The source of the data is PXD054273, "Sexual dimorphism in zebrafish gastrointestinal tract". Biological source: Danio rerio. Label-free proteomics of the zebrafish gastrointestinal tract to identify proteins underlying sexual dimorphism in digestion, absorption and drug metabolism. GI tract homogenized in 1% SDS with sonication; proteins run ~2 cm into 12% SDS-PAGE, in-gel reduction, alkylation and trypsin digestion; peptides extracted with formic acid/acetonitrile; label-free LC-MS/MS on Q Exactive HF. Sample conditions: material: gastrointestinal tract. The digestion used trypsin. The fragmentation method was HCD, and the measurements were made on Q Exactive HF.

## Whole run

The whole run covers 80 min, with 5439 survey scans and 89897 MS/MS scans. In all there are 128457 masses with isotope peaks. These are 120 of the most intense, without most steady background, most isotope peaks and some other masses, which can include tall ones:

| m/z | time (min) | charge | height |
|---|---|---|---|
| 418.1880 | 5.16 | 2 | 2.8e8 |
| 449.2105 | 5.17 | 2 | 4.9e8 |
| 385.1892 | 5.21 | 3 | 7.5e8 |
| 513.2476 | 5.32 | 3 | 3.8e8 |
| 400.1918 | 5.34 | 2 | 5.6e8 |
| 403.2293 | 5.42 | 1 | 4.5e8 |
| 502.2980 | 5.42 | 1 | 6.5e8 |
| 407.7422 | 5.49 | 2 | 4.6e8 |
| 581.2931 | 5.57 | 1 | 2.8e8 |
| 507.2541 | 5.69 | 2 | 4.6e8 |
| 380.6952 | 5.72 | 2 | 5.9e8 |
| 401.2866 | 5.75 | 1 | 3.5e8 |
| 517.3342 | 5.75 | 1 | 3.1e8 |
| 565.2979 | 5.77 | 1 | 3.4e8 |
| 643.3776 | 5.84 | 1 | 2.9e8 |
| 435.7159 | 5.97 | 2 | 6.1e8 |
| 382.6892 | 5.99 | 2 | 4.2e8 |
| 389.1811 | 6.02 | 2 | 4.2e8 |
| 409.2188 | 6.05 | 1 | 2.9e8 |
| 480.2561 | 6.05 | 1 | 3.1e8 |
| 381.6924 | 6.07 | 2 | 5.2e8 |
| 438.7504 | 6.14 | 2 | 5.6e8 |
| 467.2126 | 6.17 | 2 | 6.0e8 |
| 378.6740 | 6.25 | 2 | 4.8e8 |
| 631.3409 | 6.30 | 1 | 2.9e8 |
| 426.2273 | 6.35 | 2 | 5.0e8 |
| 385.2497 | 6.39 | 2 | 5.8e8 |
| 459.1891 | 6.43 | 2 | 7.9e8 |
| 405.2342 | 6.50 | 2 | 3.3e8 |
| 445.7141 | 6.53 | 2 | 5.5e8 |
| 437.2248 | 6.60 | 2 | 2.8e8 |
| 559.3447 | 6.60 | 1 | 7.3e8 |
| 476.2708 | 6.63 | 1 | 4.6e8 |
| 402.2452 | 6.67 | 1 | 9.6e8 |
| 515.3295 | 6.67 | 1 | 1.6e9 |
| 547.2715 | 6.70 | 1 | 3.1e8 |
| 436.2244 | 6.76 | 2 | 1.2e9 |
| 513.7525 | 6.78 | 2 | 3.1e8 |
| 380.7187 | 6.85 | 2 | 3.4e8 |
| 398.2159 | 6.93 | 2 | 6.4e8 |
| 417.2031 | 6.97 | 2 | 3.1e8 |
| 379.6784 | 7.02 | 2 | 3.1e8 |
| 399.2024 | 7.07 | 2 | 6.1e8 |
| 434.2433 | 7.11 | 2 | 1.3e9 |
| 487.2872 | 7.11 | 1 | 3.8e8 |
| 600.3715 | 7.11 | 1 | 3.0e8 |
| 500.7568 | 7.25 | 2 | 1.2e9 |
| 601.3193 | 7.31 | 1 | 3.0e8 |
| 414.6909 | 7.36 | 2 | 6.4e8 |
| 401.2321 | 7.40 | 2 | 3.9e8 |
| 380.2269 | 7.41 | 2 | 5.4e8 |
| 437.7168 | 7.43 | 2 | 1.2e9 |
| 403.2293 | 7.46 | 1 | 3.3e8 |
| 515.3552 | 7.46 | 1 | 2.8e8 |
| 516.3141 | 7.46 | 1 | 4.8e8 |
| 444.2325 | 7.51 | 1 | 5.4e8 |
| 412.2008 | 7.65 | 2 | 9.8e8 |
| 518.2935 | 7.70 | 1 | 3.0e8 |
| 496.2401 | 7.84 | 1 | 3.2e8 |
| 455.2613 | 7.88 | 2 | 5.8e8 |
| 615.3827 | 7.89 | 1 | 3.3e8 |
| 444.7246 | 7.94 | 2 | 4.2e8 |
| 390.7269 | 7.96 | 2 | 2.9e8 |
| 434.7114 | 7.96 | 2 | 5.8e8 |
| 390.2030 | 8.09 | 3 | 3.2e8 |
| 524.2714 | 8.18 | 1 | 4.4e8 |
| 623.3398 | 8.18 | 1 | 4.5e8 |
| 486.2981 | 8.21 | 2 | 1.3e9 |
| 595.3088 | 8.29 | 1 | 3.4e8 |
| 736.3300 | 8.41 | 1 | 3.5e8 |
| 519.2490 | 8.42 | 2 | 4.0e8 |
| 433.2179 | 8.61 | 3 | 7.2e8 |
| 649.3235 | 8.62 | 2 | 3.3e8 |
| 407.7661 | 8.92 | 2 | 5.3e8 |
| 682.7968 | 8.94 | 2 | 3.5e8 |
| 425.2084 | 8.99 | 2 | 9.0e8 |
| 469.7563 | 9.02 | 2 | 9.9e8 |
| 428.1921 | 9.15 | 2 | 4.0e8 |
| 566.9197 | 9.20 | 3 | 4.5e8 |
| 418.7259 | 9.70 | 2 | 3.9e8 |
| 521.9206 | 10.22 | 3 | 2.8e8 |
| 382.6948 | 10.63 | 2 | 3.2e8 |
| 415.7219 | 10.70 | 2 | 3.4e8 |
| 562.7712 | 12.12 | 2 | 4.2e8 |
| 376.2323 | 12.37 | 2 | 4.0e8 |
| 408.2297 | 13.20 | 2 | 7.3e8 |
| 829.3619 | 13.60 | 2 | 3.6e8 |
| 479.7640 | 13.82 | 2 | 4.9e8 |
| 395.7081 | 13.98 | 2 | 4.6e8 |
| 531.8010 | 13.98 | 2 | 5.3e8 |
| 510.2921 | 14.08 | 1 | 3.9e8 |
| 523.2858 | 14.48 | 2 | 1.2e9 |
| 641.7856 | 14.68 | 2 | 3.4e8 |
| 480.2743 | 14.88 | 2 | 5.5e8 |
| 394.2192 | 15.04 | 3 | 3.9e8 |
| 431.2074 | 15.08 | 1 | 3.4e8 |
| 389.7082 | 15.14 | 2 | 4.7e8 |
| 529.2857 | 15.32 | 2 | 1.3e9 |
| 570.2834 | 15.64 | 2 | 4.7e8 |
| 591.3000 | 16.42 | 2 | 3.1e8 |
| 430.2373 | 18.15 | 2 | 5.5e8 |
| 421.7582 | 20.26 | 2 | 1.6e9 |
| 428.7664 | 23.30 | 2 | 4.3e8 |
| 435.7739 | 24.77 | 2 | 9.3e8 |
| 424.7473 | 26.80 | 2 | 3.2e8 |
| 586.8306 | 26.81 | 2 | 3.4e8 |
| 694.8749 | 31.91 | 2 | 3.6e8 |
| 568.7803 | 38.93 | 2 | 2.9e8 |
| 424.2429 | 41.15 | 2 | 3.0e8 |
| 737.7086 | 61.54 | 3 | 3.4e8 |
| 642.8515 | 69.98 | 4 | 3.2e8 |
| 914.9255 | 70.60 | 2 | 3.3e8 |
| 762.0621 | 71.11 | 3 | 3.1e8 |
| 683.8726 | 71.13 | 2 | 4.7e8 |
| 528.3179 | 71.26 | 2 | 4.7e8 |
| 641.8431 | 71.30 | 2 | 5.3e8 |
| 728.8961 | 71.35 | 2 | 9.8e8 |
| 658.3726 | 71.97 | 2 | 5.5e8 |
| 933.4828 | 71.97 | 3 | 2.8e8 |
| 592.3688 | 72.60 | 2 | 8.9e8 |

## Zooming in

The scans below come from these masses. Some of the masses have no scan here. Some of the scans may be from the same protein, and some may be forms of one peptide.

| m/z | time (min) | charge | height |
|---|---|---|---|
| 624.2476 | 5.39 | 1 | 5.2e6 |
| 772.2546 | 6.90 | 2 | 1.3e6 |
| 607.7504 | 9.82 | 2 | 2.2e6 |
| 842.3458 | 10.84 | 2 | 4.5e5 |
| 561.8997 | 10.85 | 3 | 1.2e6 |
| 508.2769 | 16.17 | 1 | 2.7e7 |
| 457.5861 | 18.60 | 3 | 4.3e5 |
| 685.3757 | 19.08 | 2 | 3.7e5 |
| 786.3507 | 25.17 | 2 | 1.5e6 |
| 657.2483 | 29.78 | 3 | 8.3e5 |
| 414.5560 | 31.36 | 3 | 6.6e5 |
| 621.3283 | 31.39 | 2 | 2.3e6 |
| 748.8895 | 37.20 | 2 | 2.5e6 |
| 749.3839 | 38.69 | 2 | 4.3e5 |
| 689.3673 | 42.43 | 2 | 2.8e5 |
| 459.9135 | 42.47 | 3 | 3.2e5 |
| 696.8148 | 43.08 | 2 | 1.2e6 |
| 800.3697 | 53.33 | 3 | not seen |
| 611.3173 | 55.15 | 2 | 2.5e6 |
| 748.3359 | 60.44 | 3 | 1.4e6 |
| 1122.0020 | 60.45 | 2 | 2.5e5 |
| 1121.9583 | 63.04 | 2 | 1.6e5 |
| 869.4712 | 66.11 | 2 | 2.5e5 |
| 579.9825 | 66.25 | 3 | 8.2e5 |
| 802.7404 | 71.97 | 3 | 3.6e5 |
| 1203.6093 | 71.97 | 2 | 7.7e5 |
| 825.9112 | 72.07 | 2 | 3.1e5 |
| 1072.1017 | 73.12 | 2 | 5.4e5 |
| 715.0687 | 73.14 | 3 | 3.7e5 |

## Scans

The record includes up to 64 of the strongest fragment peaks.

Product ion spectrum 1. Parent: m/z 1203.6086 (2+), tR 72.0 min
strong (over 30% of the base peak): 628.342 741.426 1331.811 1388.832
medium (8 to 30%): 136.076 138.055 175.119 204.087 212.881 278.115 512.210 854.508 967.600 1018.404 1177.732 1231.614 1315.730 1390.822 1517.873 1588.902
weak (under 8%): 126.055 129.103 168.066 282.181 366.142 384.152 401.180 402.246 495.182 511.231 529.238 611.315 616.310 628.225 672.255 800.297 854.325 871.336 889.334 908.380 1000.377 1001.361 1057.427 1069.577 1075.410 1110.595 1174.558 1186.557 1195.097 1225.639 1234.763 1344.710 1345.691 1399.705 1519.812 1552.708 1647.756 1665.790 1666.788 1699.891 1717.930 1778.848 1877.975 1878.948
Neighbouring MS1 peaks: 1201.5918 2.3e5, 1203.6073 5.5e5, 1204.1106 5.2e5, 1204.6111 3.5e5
Fragment ions:
y1: 175.119
y3: 402.246
y5: 628.342
y6: 741.426
y7: 854.508
y8: 967.600
y10: 1177.732
y11: 1234.763
y12: 1331.811
y13: 1388.832
y14: 1517.873
y15: 1588.902
y16: 1717.930
y17: 1877.975
b5: 401.180
b6: 529.238
b9: 889.334
b10: 1018.404
b11: 1075.410
b16: 1552.708
b17: 1665.790
b18: 1778.848
y5-NH3: 611.315
b5-NH3: 384.152
b6-H2O: 511.231
b6-NH3: 512.210
b8-H2O: 800.297
b9-H2O: 871.336
b10-H2O: 1000.377
b10-NH3: 1001.361
b17-H2O: 1647.756
precursor-NH3++: 1195.097
b17 13C: 1666.788
Best match: AGTGNQC[Carbamidomethyl]EAEGPGPLLLLPENIR
Assignment confidence: 99%

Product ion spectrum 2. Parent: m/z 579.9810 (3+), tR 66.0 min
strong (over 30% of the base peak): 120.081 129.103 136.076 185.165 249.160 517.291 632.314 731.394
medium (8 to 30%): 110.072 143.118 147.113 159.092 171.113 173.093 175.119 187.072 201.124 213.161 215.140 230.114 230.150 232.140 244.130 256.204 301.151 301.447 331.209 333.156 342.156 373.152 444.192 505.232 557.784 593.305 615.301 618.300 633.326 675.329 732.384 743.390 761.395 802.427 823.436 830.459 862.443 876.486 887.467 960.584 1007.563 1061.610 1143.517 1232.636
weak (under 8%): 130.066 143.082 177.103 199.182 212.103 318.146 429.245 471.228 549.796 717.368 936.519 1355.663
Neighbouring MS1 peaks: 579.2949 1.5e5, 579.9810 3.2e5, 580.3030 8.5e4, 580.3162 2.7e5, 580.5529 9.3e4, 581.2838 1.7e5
Fragment ions:
y1: 175.119
y2: 232.140
y3: 331.209
y4: 517.291
y5: 632.314
y6: 731.394
y7: 802.427
y11: 1232.636
b7: 823.436
b8: 936.519
b9: 1007.563
y5-NH3: 615.301
a2: 249.160
int. PYG: 318.146
Y immonium: 136.076
W immonium: 159.092
Best match: YITKPYGIAVDWVGR
Assignment confidence: 99%

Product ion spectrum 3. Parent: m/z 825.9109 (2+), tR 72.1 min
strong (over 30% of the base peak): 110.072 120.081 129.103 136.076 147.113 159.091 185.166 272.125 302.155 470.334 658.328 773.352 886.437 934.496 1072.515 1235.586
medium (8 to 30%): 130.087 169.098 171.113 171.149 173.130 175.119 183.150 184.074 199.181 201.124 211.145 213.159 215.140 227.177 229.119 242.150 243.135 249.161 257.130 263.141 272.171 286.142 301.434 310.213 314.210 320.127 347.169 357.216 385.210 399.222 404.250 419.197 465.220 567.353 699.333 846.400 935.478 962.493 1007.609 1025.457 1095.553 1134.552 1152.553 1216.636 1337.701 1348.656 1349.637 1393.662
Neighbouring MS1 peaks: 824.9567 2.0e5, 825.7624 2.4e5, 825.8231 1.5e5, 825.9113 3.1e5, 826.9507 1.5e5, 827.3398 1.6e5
Fragment ions:
y1: 175.119
y2: 272.171
y6: 658.328
y7: 773.352
y8: 886.437
y9: 1072.515
y10: 1235.586
y11: 1348.656
b2: 171.113
b3: 302.155
int. GMLY: 465.220
Y immonium: 136.076
W immonium: 159.091
Best match: LGMLYWIDNGNTPR as its M+1 isotope
Assignment confidence: 99%

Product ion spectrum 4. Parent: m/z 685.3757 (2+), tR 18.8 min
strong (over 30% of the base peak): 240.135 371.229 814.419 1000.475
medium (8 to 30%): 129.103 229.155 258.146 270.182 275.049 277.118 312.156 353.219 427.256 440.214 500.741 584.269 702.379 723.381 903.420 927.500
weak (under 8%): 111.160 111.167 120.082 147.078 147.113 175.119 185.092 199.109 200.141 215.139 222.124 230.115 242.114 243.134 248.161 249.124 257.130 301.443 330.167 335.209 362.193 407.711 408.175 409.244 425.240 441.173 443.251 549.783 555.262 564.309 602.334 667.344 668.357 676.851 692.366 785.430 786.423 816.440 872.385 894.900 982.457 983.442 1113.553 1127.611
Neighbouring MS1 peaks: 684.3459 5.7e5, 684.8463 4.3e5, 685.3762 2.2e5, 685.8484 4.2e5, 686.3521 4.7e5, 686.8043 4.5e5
Fragment ions:
y1: 147.113
y5: 602.334
y7: 814.419
y7++: 407.711
y8: 927.500
y10: 1127.611
y10++: 564.309
b2: 243.134
b3: 330.167
b4: 443.251
y1-H2O: 129.103
b3-H2O: 312.156
b4-H2O: 425.240
a2: 215.139
precursor-NH3++: 676.851
Best match: IESILPDGQNRK
Assignment confidence: 99%
Probable second peptide in the scan: EKIPPNWEETK, charge 2, m/z 685.85; its peaks: y2 248.161, b2 258.146, b3 371.229, y7 903.420, y8 1000.475, y9 1113.553

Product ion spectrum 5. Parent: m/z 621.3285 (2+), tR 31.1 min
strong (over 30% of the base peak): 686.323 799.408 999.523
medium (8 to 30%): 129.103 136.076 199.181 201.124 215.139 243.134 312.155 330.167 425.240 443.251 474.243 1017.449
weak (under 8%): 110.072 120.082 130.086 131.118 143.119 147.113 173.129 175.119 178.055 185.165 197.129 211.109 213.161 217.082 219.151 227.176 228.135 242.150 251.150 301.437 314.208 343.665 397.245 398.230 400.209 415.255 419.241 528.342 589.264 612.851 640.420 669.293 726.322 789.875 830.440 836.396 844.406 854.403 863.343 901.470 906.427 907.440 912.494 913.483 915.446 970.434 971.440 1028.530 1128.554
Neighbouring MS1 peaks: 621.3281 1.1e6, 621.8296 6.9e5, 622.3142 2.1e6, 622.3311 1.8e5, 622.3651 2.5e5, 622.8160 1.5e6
Relative to scan 4, the neutral mass is about 128.09 Da lighter. The peaks in common include that scan's b2, b3 and b4. Moved by the same mass, divided by the ion's charge: scan 4's y5 to 474.243 (y4 here), y7 to 686.323 (y6 here), y7++ to 343.665 (y6++ here), y8 to 799.408 (y7 here), y10 to 999.523 (y9 here).
Fragment ions:
y1: 175.119
y4: 474.243
y5: 589.264
y6: 686.323
y6++: 343.665
y7: 799.408
y7++: 400.209
y8: 912.494
y9: 999.523
b2: 243.134
b3: 330.167
b4: 443.251
y6-NH3: 669.293
b3-H2O: 312.155
b4-H2O: 425.240
a2: 215.139
a4: 415.255
int. SI-CO: 173.129
int. IL-CO: 199.181
int. SI: 201.124
int. ES: 217.082
int. IL: 227.176
int. SIL: 314.208
Best match: IESILPDGQNR
Assignment confidence: 99%

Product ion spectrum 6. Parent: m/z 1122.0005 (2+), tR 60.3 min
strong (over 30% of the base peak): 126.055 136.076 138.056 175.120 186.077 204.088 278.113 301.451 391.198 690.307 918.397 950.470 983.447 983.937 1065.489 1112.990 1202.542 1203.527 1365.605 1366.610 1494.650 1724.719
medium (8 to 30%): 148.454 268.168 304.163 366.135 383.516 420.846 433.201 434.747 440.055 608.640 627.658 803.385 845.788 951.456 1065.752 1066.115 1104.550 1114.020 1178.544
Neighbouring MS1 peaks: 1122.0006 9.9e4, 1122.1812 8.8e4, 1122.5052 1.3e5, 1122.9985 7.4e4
Fragment ions:
y1: 175.120
y2: 304.163
y3: 433.201
y5: 690.307
y6: 803.385
y7: 950.470
y8: 1065.489
y9: 1202.542
y10: 1365.605
y11: 1494.650
y13: 1724.719
y15++: 983.447
b2: 278.113
b3: 391.198
y14-NH3++: 918.397
precursor-H2O++: 1112.990
Y immonium: 136.076
y10 13C: 1366.610
Best match: YNLQTEEYHDFLQEEER
Assignment confidence: 99%

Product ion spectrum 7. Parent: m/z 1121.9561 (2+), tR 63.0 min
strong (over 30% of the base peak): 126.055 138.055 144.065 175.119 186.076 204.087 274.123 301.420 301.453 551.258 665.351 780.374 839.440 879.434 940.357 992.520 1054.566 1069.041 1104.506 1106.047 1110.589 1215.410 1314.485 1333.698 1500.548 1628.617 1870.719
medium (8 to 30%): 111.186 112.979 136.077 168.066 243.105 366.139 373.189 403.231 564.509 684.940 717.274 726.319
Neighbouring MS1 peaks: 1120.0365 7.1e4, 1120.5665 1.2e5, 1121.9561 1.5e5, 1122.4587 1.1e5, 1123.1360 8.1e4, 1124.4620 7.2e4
Fragment ions:
y1: 175.119
y8: 940.357
y10: 1215.410
y11: 1314.485
y12: 1500.548
y13: 1628.617
y15: 1870.719
b2: 274.123
b3: 373.189
b6-NH3: 726.319
Best match: LC[Carbamidomethyl]VNQQWVC[Carbamidomethyl]DGFNDC[Carbamidomethyl]GDR
Assignment confidence: 90%

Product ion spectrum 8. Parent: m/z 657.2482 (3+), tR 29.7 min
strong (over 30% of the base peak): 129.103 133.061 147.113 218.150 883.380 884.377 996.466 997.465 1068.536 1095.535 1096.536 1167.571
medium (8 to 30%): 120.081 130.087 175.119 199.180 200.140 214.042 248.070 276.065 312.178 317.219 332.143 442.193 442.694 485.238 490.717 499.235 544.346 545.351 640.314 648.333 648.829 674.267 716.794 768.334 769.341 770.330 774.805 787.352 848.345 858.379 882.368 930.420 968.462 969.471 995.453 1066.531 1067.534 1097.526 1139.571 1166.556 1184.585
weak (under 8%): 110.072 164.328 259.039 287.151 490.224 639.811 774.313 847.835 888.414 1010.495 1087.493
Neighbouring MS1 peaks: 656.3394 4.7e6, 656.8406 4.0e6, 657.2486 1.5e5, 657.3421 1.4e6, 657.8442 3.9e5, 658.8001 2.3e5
Fragment ions:
y1: 175.119
y2: 312.178
y5: 674.267
y6: 787.352
y13++: 716.794
y14++: 774.313
y15++: 847.835
b2: 276.065
y6-H2O: 769.341
y6-NH3: 770.330
a2: 248.070
H immonium: 110.072
F immonium: 120.081
Best match: DC[Carbamidomethyl]FDGSDEDAALC[Carbamidomethyl]SDHR
Assignment confidence: 99%
Probable second peptide in the scan: FRDYADNLVAK, charge 2, m/z 656.34; its peaks: y1 147.113, y2 218.150, y3 317.219, y5 544.346, b6 768.334, b8 995.453

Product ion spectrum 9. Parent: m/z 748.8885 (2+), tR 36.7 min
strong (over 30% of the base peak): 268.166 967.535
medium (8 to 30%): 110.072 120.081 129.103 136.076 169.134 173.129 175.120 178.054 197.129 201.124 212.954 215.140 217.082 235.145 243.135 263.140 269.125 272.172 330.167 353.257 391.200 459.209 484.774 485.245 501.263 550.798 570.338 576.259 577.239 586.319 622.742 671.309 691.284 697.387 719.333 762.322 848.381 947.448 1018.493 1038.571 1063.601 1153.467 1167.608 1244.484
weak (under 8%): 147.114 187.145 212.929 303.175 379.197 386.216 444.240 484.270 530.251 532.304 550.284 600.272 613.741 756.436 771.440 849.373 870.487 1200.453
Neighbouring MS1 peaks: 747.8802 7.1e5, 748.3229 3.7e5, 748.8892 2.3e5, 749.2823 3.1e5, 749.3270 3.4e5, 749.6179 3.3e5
Fragment ions:
y1: 175.120
y2: 272.172
y3: 386.216
y5: 570.338
y7: 756.436
y8: 870.487
y9: 967.535
y9++: 484.270
y10: 1038.571
y11: 1167.608
b2: 217.082
b3: 330.167
b4: 459.209
b5: 530.251
y9++ 13C: 484.774
Best match: TDLEAPNSVALNPR
Assignment confidence: 99%

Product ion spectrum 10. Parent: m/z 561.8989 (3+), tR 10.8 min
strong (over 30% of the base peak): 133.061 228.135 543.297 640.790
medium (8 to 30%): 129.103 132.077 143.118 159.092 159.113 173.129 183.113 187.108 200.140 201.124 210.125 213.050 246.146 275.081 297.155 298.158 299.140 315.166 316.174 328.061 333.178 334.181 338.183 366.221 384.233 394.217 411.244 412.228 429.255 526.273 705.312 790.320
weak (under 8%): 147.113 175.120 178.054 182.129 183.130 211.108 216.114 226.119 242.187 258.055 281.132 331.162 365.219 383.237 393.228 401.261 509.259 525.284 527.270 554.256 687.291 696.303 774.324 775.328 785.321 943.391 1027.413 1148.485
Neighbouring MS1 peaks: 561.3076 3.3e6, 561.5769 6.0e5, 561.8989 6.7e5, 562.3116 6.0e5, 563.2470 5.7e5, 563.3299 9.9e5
Fragment ions:
y1: 175.120
y2: 338.183
y4: 554.256
y8: 1027.413
y10++: 640.790
y11++: 705.312
y12++: 785.321
b2: 275.081
y11-H2O++: 696.303
b2-NH3: 258.055
Best match: NC[Carbamidomethyl]EPRPC[Carbamidomethyl]SESEYR
Assignment confidence: 99%

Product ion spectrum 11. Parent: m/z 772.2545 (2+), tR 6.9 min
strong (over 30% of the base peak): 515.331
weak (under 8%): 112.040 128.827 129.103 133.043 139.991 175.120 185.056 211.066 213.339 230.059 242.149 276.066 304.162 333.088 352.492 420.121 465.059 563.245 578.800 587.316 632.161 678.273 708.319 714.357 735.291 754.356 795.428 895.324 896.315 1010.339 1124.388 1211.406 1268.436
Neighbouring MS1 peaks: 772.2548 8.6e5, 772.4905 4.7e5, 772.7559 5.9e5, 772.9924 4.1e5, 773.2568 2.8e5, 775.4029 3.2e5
Fragment ions:
y1: 175.120
y2: 304.162
y5: 563.245
y6: 678.273
y7: 735.291
y8: 895.324
y9: 1010.339
y10: 1124.388
y12: 1268.436
b2: 276.066
b3: 333.088
b4: 420.121
b6-NH3: 632.161
a1: 133.043
Best match: C[Carbamidomethyl]DGSNDC[Carbamidomethyl]GDGSDER
Assignment confidence: 99%

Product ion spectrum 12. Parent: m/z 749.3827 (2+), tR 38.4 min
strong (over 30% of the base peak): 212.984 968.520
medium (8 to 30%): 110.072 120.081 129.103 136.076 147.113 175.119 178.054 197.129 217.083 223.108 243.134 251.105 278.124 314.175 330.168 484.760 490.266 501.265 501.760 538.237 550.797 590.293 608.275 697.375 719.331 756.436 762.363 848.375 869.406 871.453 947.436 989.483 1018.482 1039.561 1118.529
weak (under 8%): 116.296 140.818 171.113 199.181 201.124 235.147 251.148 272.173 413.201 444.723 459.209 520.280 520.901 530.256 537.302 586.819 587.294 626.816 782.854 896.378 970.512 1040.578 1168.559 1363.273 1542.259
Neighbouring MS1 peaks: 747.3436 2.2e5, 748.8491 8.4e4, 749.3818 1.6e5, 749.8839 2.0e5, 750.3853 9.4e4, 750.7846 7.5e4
Relative to scan 9, the neutral mass is about 0.99 Da heavier. Recurring here: scan 9's b2, b3, b4, b5, y1, y2 and y7. Moved by the same mass, divided by the ion's charge: that scan's y9 to 968.520, y9++ to 484.760, y10 to 1039.561.
Fragment ions:
y1: 175.119
y2: 272.173
y7: 756.436
y8: 871.453
y9: 968.520
y9++: 484.760
y10: 1039.561
y10++: 520.280
b2: 217.083
b3: 330.168
b4: 459.209
b5: 530.256
Best match: TDLEAPN[Deamidated]SVALNPR
Assignment confidence: 98%

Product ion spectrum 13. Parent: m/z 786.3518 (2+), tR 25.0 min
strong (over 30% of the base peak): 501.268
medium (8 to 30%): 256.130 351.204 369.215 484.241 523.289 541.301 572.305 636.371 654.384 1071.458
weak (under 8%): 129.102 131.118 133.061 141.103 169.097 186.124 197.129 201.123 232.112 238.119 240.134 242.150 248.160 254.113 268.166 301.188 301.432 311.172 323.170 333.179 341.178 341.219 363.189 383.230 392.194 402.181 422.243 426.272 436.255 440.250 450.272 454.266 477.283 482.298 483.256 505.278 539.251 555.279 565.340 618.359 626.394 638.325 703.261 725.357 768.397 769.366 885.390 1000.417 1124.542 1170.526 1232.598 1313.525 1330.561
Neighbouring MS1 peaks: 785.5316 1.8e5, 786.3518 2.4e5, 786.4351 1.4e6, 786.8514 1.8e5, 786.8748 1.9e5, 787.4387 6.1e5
Fragment ions:
y5: 638.325
y6: 725.357
y6++: 363.189
y7: 885.390
y8: 1000.417
y9: 1071.458
y10: 1170.526
y11: 1330.561
b2: 242.150
b3: 402.181
y11-NH3: 1313.525
Best match: IQC[Carbamidomethyl]VADC[Carbamidomethyl]SSTQFR
Assignment confidence: 90%

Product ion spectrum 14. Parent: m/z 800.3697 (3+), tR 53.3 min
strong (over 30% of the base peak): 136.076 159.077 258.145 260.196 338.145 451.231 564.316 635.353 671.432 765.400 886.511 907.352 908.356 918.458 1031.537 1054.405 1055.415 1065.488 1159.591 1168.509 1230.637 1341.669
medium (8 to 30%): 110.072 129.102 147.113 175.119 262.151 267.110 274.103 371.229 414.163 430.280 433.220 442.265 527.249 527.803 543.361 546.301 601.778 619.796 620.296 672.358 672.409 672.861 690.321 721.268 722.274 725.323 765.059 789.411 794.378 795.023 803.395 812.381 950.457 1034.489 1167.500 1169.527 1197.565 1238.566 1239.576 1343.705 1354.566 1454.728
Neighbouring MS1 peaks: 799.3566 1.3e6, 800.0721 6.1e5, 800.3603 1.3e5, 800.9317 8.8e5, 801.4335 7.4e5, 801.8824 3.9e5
Relative to scan 6, this peptide measures about 156.10 Da heavier. Shared peaks include that scan's y1, y6, y7 and y8.
Fragment ions:
y1: 175.119
y6: 803.395
y7: 950.457
y8: 1065.488
y9++: 601.778
b8: 1034.489
b9: 1197.565
b11++: 725.323
precursor-H2O+++: 794.378
H immonium: 110.072
Y immonium: 136.076
Best match: RYNLQTEEYHDFLQEEER
Assignment confidence: 90%

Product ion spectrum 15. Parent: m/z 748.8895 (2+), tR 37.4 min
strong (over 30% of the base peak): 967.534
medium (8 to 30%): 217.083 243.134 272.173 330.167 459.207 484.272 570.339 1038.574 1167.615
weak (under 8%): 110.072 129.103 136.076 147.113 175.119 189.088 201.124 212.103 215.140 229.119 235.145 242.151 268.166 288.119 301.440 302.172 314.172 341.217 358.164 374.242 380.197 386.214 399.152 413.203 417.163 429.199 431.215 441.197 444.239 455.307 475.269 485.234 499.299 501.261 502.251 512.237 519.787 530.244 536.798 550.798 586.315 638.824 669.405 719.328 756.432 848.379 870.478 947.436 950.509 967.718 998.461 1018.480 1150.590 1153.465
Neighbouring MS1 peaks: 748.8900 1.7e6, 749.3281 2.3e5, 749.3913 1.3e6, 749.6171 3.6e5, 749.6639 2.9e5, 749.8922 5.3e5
The same precursor as scan 9. Recurring here: scan 9's y3, y5, y7, y8, y9, y9++, y10 and y11.
Fragment ions:
y1: 175.119
y2: 272.173
y3: 386.214
y4: 499.299
y5: 570.339
y6: 669.405
y7: 756.432
y8: 870.478
y9: 967.534
y9++: 484.272
y10: 1038.574
y10++: 519.787
y11: 1167.615
b2: 217.083
b3: 330.167
b4: 459.207
b5: 530.244
y9-NH3: 950.509
y9-H2O++: 475.269
y11-NH3: 1150.590
b4-H2O: 441.197
b5-H2O: 512.237
a2: 189.088
a3: 302.172
a4: 431.215
a5: 502.251
int. DL-CO: 201.124
int. PN: 212.103
int. LE-CO: 215.140
int. DL: 229.119
int. LE: 243.134
int. LEA: 314.172
int. DLE: 358.164
int. DLEA: 429.199
Best match: TDLEAPNSVALNPR
Assignment confidence: 99%

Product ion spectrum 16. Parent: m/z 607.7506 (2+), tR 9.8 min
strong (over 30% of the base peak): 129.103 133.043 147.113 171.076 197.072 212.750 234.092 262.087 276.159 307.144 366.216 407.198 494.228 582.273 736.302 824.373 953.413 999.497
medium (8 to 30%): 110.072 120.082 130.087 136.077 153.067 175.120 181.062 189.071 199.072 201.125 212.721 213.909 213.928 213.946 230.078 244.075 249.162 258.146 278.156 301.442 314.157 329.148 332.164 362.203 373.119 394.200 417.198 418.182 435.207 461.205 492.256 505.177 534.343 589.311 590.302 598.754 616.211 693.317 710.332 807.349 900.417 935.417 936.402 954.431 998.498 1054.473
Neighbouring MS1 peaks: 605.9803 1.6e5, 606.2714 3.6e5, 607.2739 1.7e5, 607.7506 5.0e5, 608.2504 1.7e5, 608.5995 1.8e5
Fragment ions:
y1: 147.113
y2: 307.144
y3: 435.207
y4: 582.273
y5: 710.332
y6: 824.373
y7: 953.413
y8: 1054.473
b2: 262.087
b4: 505.177
y1-H2O: 129.103
y1-NH3: 130.087
y3-NH3: 418.182
y6-NH3: 807.349
y7-H2O: 935.417
y7-NH3: 936.402
b2-H2O: 244.075
b3-H2O: 373.119
b5-NH3: 616.211
a1: 133.043
a2: 234.092
precursor-H2O++: 598.754
F immonium: 120.082
Best match: C[Carbamidomethyl]TENQFQC[Carbamidomethyl]K
Assignment confidence: 99%

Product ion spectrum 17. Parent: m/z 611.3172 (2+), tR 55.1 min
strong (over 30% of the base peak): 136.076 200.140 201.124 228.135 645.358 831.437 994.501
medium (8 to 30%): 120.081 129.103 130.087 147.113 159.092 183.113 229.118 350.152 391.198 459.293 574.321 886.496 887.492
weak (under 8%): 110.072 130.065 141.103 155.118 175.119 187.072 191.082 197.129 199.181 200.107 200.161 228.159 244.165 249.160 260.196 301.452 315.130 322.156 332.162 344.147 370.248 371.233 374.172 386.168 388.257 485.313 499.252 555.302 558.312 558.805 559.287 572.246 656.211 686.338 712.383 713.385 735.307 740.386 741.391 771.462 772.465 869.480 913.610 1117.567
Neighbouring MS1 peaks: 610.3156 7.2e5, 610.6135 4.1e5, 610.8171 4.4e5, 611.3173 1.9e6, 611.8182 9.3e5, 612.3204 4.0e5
Fragment ions:
y1: 147.113
y2: 260.196
y3: 388.257
y4: 459.293
y5: 574.321
y6: 645.358
y7: 831.437
y8: 994.501
b2: 228.135
b3: 391.198
y1-H2O: 129.103
y1-NH3: 130.087
y3-H2O: 370.248
y3-NH3: 371.233
b3-NH3: 374.172
a2: 200.140
int. AD: 187.072
int. DAQ: 315.130
int. YW-CO: 322.156
int. YW: 350.152
int. ADAQ: 386.168
Y immonium: 136.076
W immonium: 159.092
Best match: NLYWADAQLK
Assignment confidence: 99%

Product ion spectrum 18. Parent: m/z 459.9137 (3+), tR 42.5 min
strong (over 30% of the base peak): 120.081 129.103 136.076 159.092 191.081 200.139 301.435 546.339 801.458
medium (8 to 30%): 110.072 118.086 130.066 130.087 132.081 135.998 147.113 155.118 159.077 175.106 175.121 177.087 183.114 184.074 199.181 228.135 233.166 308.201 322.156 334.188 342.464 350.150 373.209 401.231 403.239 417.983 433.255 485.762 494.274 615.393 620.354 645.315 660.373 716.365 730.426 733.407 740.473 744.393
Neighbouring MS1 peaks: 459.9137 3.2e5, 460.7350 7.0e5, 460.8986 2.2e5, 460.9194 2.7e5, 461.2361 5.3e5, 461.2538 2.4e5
Against scan 17, the neutral mass is about 156.10 Da heavier. The peaks in common include scan 17's b2. Moved by the same mass: scan 17's y4 to 615.393 (y5 here), y5 to 730.426 (y6 here), y6 to 801.458 (y7 here).
Fragment ions:
y1: 175.121
y5: 615.393
y5++: 308.201
y6: 730.426
y7: 801.458
y7++: 401.231
y8++: 494.274
b2: 228.135
y8-NH3++: 485.762
a2: 200.139
Y immonium: 136.076
W immonium: 159.092
Best match: NLYWADAQLKR
Assignment confidence: 99%

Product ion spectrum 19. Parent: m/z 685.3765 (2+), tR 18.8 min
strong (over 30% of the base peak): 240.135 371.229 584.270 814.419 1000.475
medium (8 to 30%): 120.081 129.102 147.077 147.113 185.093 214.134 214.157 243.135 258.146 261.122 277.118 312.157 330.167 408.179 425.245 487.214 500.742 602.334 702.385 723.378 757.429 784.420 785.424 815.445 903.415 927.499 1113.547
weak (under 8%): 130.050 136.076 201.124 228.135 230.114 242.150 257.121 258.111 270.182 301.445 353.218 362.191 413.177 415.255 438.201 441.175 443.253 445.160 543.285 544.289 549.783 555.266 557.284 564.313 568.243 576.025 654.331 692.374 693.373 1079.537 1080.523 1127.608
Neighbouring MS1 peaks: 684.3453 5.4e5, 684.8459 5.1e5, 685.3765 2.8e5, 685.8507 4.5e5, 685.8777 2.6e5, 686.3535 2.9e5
Same precursor as scan 4 and at about the same time. Recurring here: that scan's b2, b3, b4, y1, y5, y7, y8 and y10++.
Fragment ions:
y1: 147.113
y5: 602.334
y7: 814.419
y8: 927.499
y10++: 564.313
b2: 243.135
b3: 330.167
b4: 443.253
y1-H2O: 129.102
b3-H2O: 312.157
b4-H2O: 425.245
a4: 415.255
Best match: IESILPDGQNRK
Assignment confidence: 99%

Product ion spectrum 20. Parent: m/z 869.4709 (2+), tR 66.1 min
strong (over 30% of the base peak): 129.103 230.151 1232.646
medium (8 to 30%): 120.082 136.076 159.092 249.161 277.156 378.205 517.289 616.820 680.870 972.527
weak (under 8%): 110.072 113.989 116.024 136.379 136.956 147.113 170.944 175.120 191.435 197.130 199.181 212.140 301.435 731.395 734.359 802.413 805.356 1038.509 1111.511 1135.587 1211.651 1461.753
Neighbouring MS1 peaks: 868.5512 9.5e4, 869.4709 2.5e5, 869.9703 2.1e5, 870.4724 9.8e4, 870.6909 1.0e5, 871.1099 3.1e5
Same neutral mass as scan 2, at another charge and at about the same time. Recurring here: that scan's y1, y4, y6, y7 and y11.
Fragment ions:
y1: 175.120
y4: 517.289
y6: 731.395
y7: 802.413
y9: 972.527
y10: 1135.587
y11: 1232.646
y11++: 616.820
y12++: 680.870
b2: 277.156
b3: 378.205
a2: 249.161
int. TK-H2O: 212.140
int. TK: 230.151
Y immonium: 136.076
W immonium: 159.092
Best match: YITKPYGIAVDWVGR
Assignment confidence: 99%

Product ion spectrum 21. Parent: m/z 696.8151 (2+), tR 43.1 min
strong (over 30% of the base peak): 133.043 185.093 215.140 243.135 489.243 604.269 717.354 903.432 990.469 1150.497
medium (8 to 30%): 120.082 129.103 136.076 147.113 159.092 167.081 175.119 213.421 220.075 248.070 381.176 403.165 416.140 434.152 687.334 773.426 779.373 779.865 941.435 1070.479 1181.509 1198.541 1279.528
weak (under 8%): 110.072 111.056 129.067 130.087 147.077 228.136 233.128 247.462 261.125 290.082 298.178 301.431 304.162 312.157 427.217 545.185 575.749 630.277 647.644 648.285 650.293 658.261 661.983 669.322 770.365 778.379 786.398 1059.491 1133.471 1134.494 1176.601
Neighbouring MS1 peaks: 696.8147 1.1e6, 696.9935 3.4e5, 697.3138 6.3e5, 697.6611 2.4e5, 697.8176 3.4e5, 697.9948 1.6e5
Fragment ions:
y1: 175.119
y2: 304.162
y4: 489.243
y5: 604.269
y6: 717.354
y7: 903.432
y8: 990.469
y9: 1150.497
y9++: 575.749
y10: 1279.528
b2: 243.135
b3: 403.165
y9-NH3: 1133.471
b5-H2O: 658.261
a2: 215.140
int. C[Carbamidomethyl]S-CO: 220.075
int. C[Carbamidomethyl]S: 248.070
int. EC[Carbamidomethyl]: 290.082
int. C[Carbamidomethyl]SW-H2O: 416.140
int. C[Carbamidomethyl]SW: 434.152
C(cam) immonium: 133.043
W immonium: 159.092
Best match: IEC[Carbamidomethyl]SWLDGQER
Assignment confidence: 99%

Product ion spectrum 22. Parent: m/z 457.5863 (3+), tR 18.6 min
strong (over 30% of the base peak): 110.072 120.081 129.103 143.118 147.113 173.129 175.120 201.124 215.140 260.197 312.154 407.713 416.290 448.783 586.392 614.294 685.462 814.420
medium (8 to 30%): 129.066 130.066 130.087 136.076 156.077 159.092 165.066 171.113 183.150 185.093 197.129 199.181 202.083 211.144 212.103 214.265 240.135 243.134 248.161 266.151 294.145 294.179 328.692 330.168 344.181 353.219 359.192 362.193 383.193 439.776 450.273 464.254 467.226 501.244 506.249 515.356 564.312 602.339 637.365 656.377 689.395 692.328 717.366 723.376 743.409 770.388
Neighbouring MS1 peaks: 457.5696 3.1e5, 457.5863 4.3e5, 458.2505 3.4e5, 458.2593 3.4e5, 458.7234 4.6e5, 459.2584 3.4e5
Fragment ions:
y1: 147.113
y5: 602.339
y6: 717.366
y7: 814.420
y7++: 407.713
y8++: 464.254
y10++: 564.312
b2: 243.134
b3: 330.168
y1-H2O: 129.103
y1-NH3: 130.087
b3-H2O: 312.154
a2: 215.140
int. LPDG: 383.193
Best match: IESILPDGQNRK as its M+1 isotope
Assignment confidence: 99%

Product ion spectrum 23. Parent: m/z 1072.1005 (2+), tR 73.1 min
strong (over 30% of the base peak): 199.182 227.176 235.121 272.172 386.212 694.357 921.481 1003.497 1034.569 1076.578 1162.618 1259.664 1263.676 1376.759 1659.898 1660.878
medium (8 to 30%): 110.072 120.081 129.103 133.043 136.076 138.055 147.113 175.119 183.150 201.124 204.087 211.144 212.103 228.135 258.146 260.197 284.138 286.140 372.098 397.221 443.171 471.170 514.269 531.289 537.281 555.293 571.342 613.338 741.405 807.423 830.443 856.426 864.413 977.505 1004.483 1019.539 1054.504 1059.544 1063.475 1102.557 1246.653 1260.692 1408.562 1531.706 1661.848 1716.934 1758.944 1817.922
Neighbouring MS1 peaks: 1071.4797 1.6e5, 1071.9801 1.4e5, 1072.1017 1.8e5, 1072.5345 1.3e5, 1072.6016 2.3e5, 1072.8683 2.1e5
Fragment ions:
y1: 147.113
y4: 531.289
y5: 694.357
y6: 807.423
y7: 921.481
y8: 1034.569
y9: 1162.618
y10: 1263.676
y11: 1376.759
y13: 1659.898
y13++: 830.443
y14: 1716.934
y15: 1817.922
b2: 227.176
y1-H2O: 129.103
y2-NH3: 258.146
y4-NH3: 514.269
y10-NH3: 1246.653
a2: 199.182
int. VT: 201.124
int. IN: 228.135
int. PW: 284.138
Y immonium: 136.076
Best match: LLVTGPWLTQINIYQQQK
Assignment confidence: 99%

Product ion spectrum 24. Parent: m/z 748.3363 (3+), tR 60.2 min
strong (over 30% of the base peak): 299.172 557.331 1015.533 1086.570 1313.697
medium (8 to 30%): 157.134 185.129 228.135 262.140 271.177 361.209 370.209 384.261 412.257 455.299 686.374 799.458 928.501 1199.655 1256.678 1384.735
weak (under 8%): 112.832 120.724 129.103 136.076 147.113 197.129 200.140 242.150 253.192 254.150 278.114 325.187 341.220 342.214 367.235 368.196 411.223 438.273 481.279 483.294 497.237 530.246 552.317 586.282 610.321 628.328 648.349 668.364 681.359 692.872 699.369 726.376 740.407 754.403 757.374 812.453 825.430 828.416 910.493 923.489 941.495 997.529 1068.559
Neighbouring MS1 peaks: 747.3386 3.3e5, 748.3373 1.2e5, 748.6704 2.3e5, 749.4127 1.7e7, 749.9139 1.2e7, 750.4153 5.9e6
Fragment ions:
b2: 278.114
Y immonium: 136.076
Best match: YNLQTEEYHDFLQEEER
Assignment confidence: 40%
Next best: SFSHSSHFNQHMMIHTGEK as its M+1 isotope - 10%; other - 50%
More than one sequence is compatible with the scan.

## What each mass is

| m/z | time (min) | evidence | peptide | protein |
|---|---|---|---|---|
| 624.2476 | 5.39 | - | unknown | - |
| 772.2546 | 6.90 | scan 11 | C[Carbamidomethyl]DGSNDC[Carbamidomethyl]GDGSDER | lrp2b |
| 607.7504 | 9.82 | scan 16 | C[Carbamidomethyl]TENQFQC[Carbamidomethyl]K | lrp2b |
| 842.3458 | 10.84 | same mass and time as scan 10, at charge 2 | NC[Carbamidomethyl]EPRPC[Carbamidomethyl]SESEYR | lrp2b |
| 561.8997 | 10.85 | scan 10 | NC[Carbamidomethyl]EPRPC[Carbamidomethyl]SESEYR | lrp2b |
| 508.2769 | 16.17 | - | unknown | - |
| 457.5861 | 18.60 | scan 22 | IESILPDGQNRK as its M+1 isotope | lrp2b |
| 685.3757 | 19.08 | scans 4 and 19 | IESILPDGQNRK | lrp2b |
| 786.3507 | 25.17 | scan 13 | IQC[Carbamidomethyl]VADC[Carbamidomethyl]SSTQFR | lrp2b |
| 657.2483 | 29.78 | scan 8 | DC[Carbamidomethyl]FDGSDEDAALC[Carbamidomethyl]SDHR | lrp2b |
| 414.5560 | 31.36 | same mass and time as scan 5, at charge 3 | IESILPDGQNR | lrp2b |
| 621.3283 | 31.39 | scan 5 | IESILPDGQNR | lrp2b |
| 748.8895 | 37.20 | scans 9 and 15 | TDLEAPNSVALNPR | lrp2b |
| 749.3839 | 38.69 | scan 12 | TDLEAPN[Deamidated]SVALNPR | lrp2b |
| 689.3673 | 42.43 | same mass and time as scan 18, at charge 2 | NLYWADAQLKR | lrp2b |
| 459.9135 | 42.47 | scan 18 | NLYWADAQLKR | lrp2b |
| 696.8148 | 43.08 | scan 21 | IEC[Carbamidomethyl]SWLDGQER | lrp2b |
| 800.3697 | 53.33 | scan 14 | RYNLQTEEYHDFLQEEER | lrp2b |
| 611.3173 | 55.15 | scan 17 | NLYWADAQLK | lrp2b |
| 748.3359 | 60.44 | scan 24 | YNLQTEEYHDFLQEEER (only a guess) | lrp2b, if the peptide is right |
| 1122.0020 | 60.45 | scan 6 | YNLQTEEYHDFLQEEER | lrp2b |
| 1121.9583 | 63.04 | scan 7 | LC[Carbamidomethyl]VNQQWVC[Carbamidomethyl]DGFNDC[Carbamidomethyl]GDR | lrp2b |
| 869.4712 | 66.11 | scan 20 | YITKPYGIAVDWVGR | lrp2b |
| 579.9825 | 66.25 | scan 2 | YITKPYGIAVDWVGR | lrp2b |
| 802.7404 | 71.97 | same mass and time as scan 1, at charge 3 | AGTGNQC[Carbamidomethyl]EAEGPGPLLLLPENIR | lrp2b |
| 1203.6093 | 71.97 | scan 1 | AGTGNQC[Carbamidomethyl]EAEGPGPLLLLPENIR | lrp2b |
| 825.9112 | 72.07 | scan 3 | LGMLYWIDNGNTPR as its M+1 isotope | lrp2b |
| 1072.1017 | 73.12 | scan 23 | LLVTGPWLTQINIYQQQK | lrp2b |
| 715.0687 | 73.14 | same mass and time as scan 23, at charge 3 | LLVTGPWLTQINIYQQQK | lrp2b |

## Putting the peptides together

- Scans 1, 2, 3, 4, 5, 6, 7, 8, 9, 10, 11, 12, 13, 14, 15, 16, 17, 18, 19, 20, 21, 22 and 23: 18 peptides of Low-density lipoprotein receptor-related protein 2 (lrp2b, A0A8M9Q8X3). These scans cover residues 3499-3511, 3570-3595, 3732-3758, 3846-3863, 4032-4054, 4057-4074, 4131-4156, 4173-4211, 4245-4256 and 4300-4317 of its 4602 residues. Scan 24 may belong here too.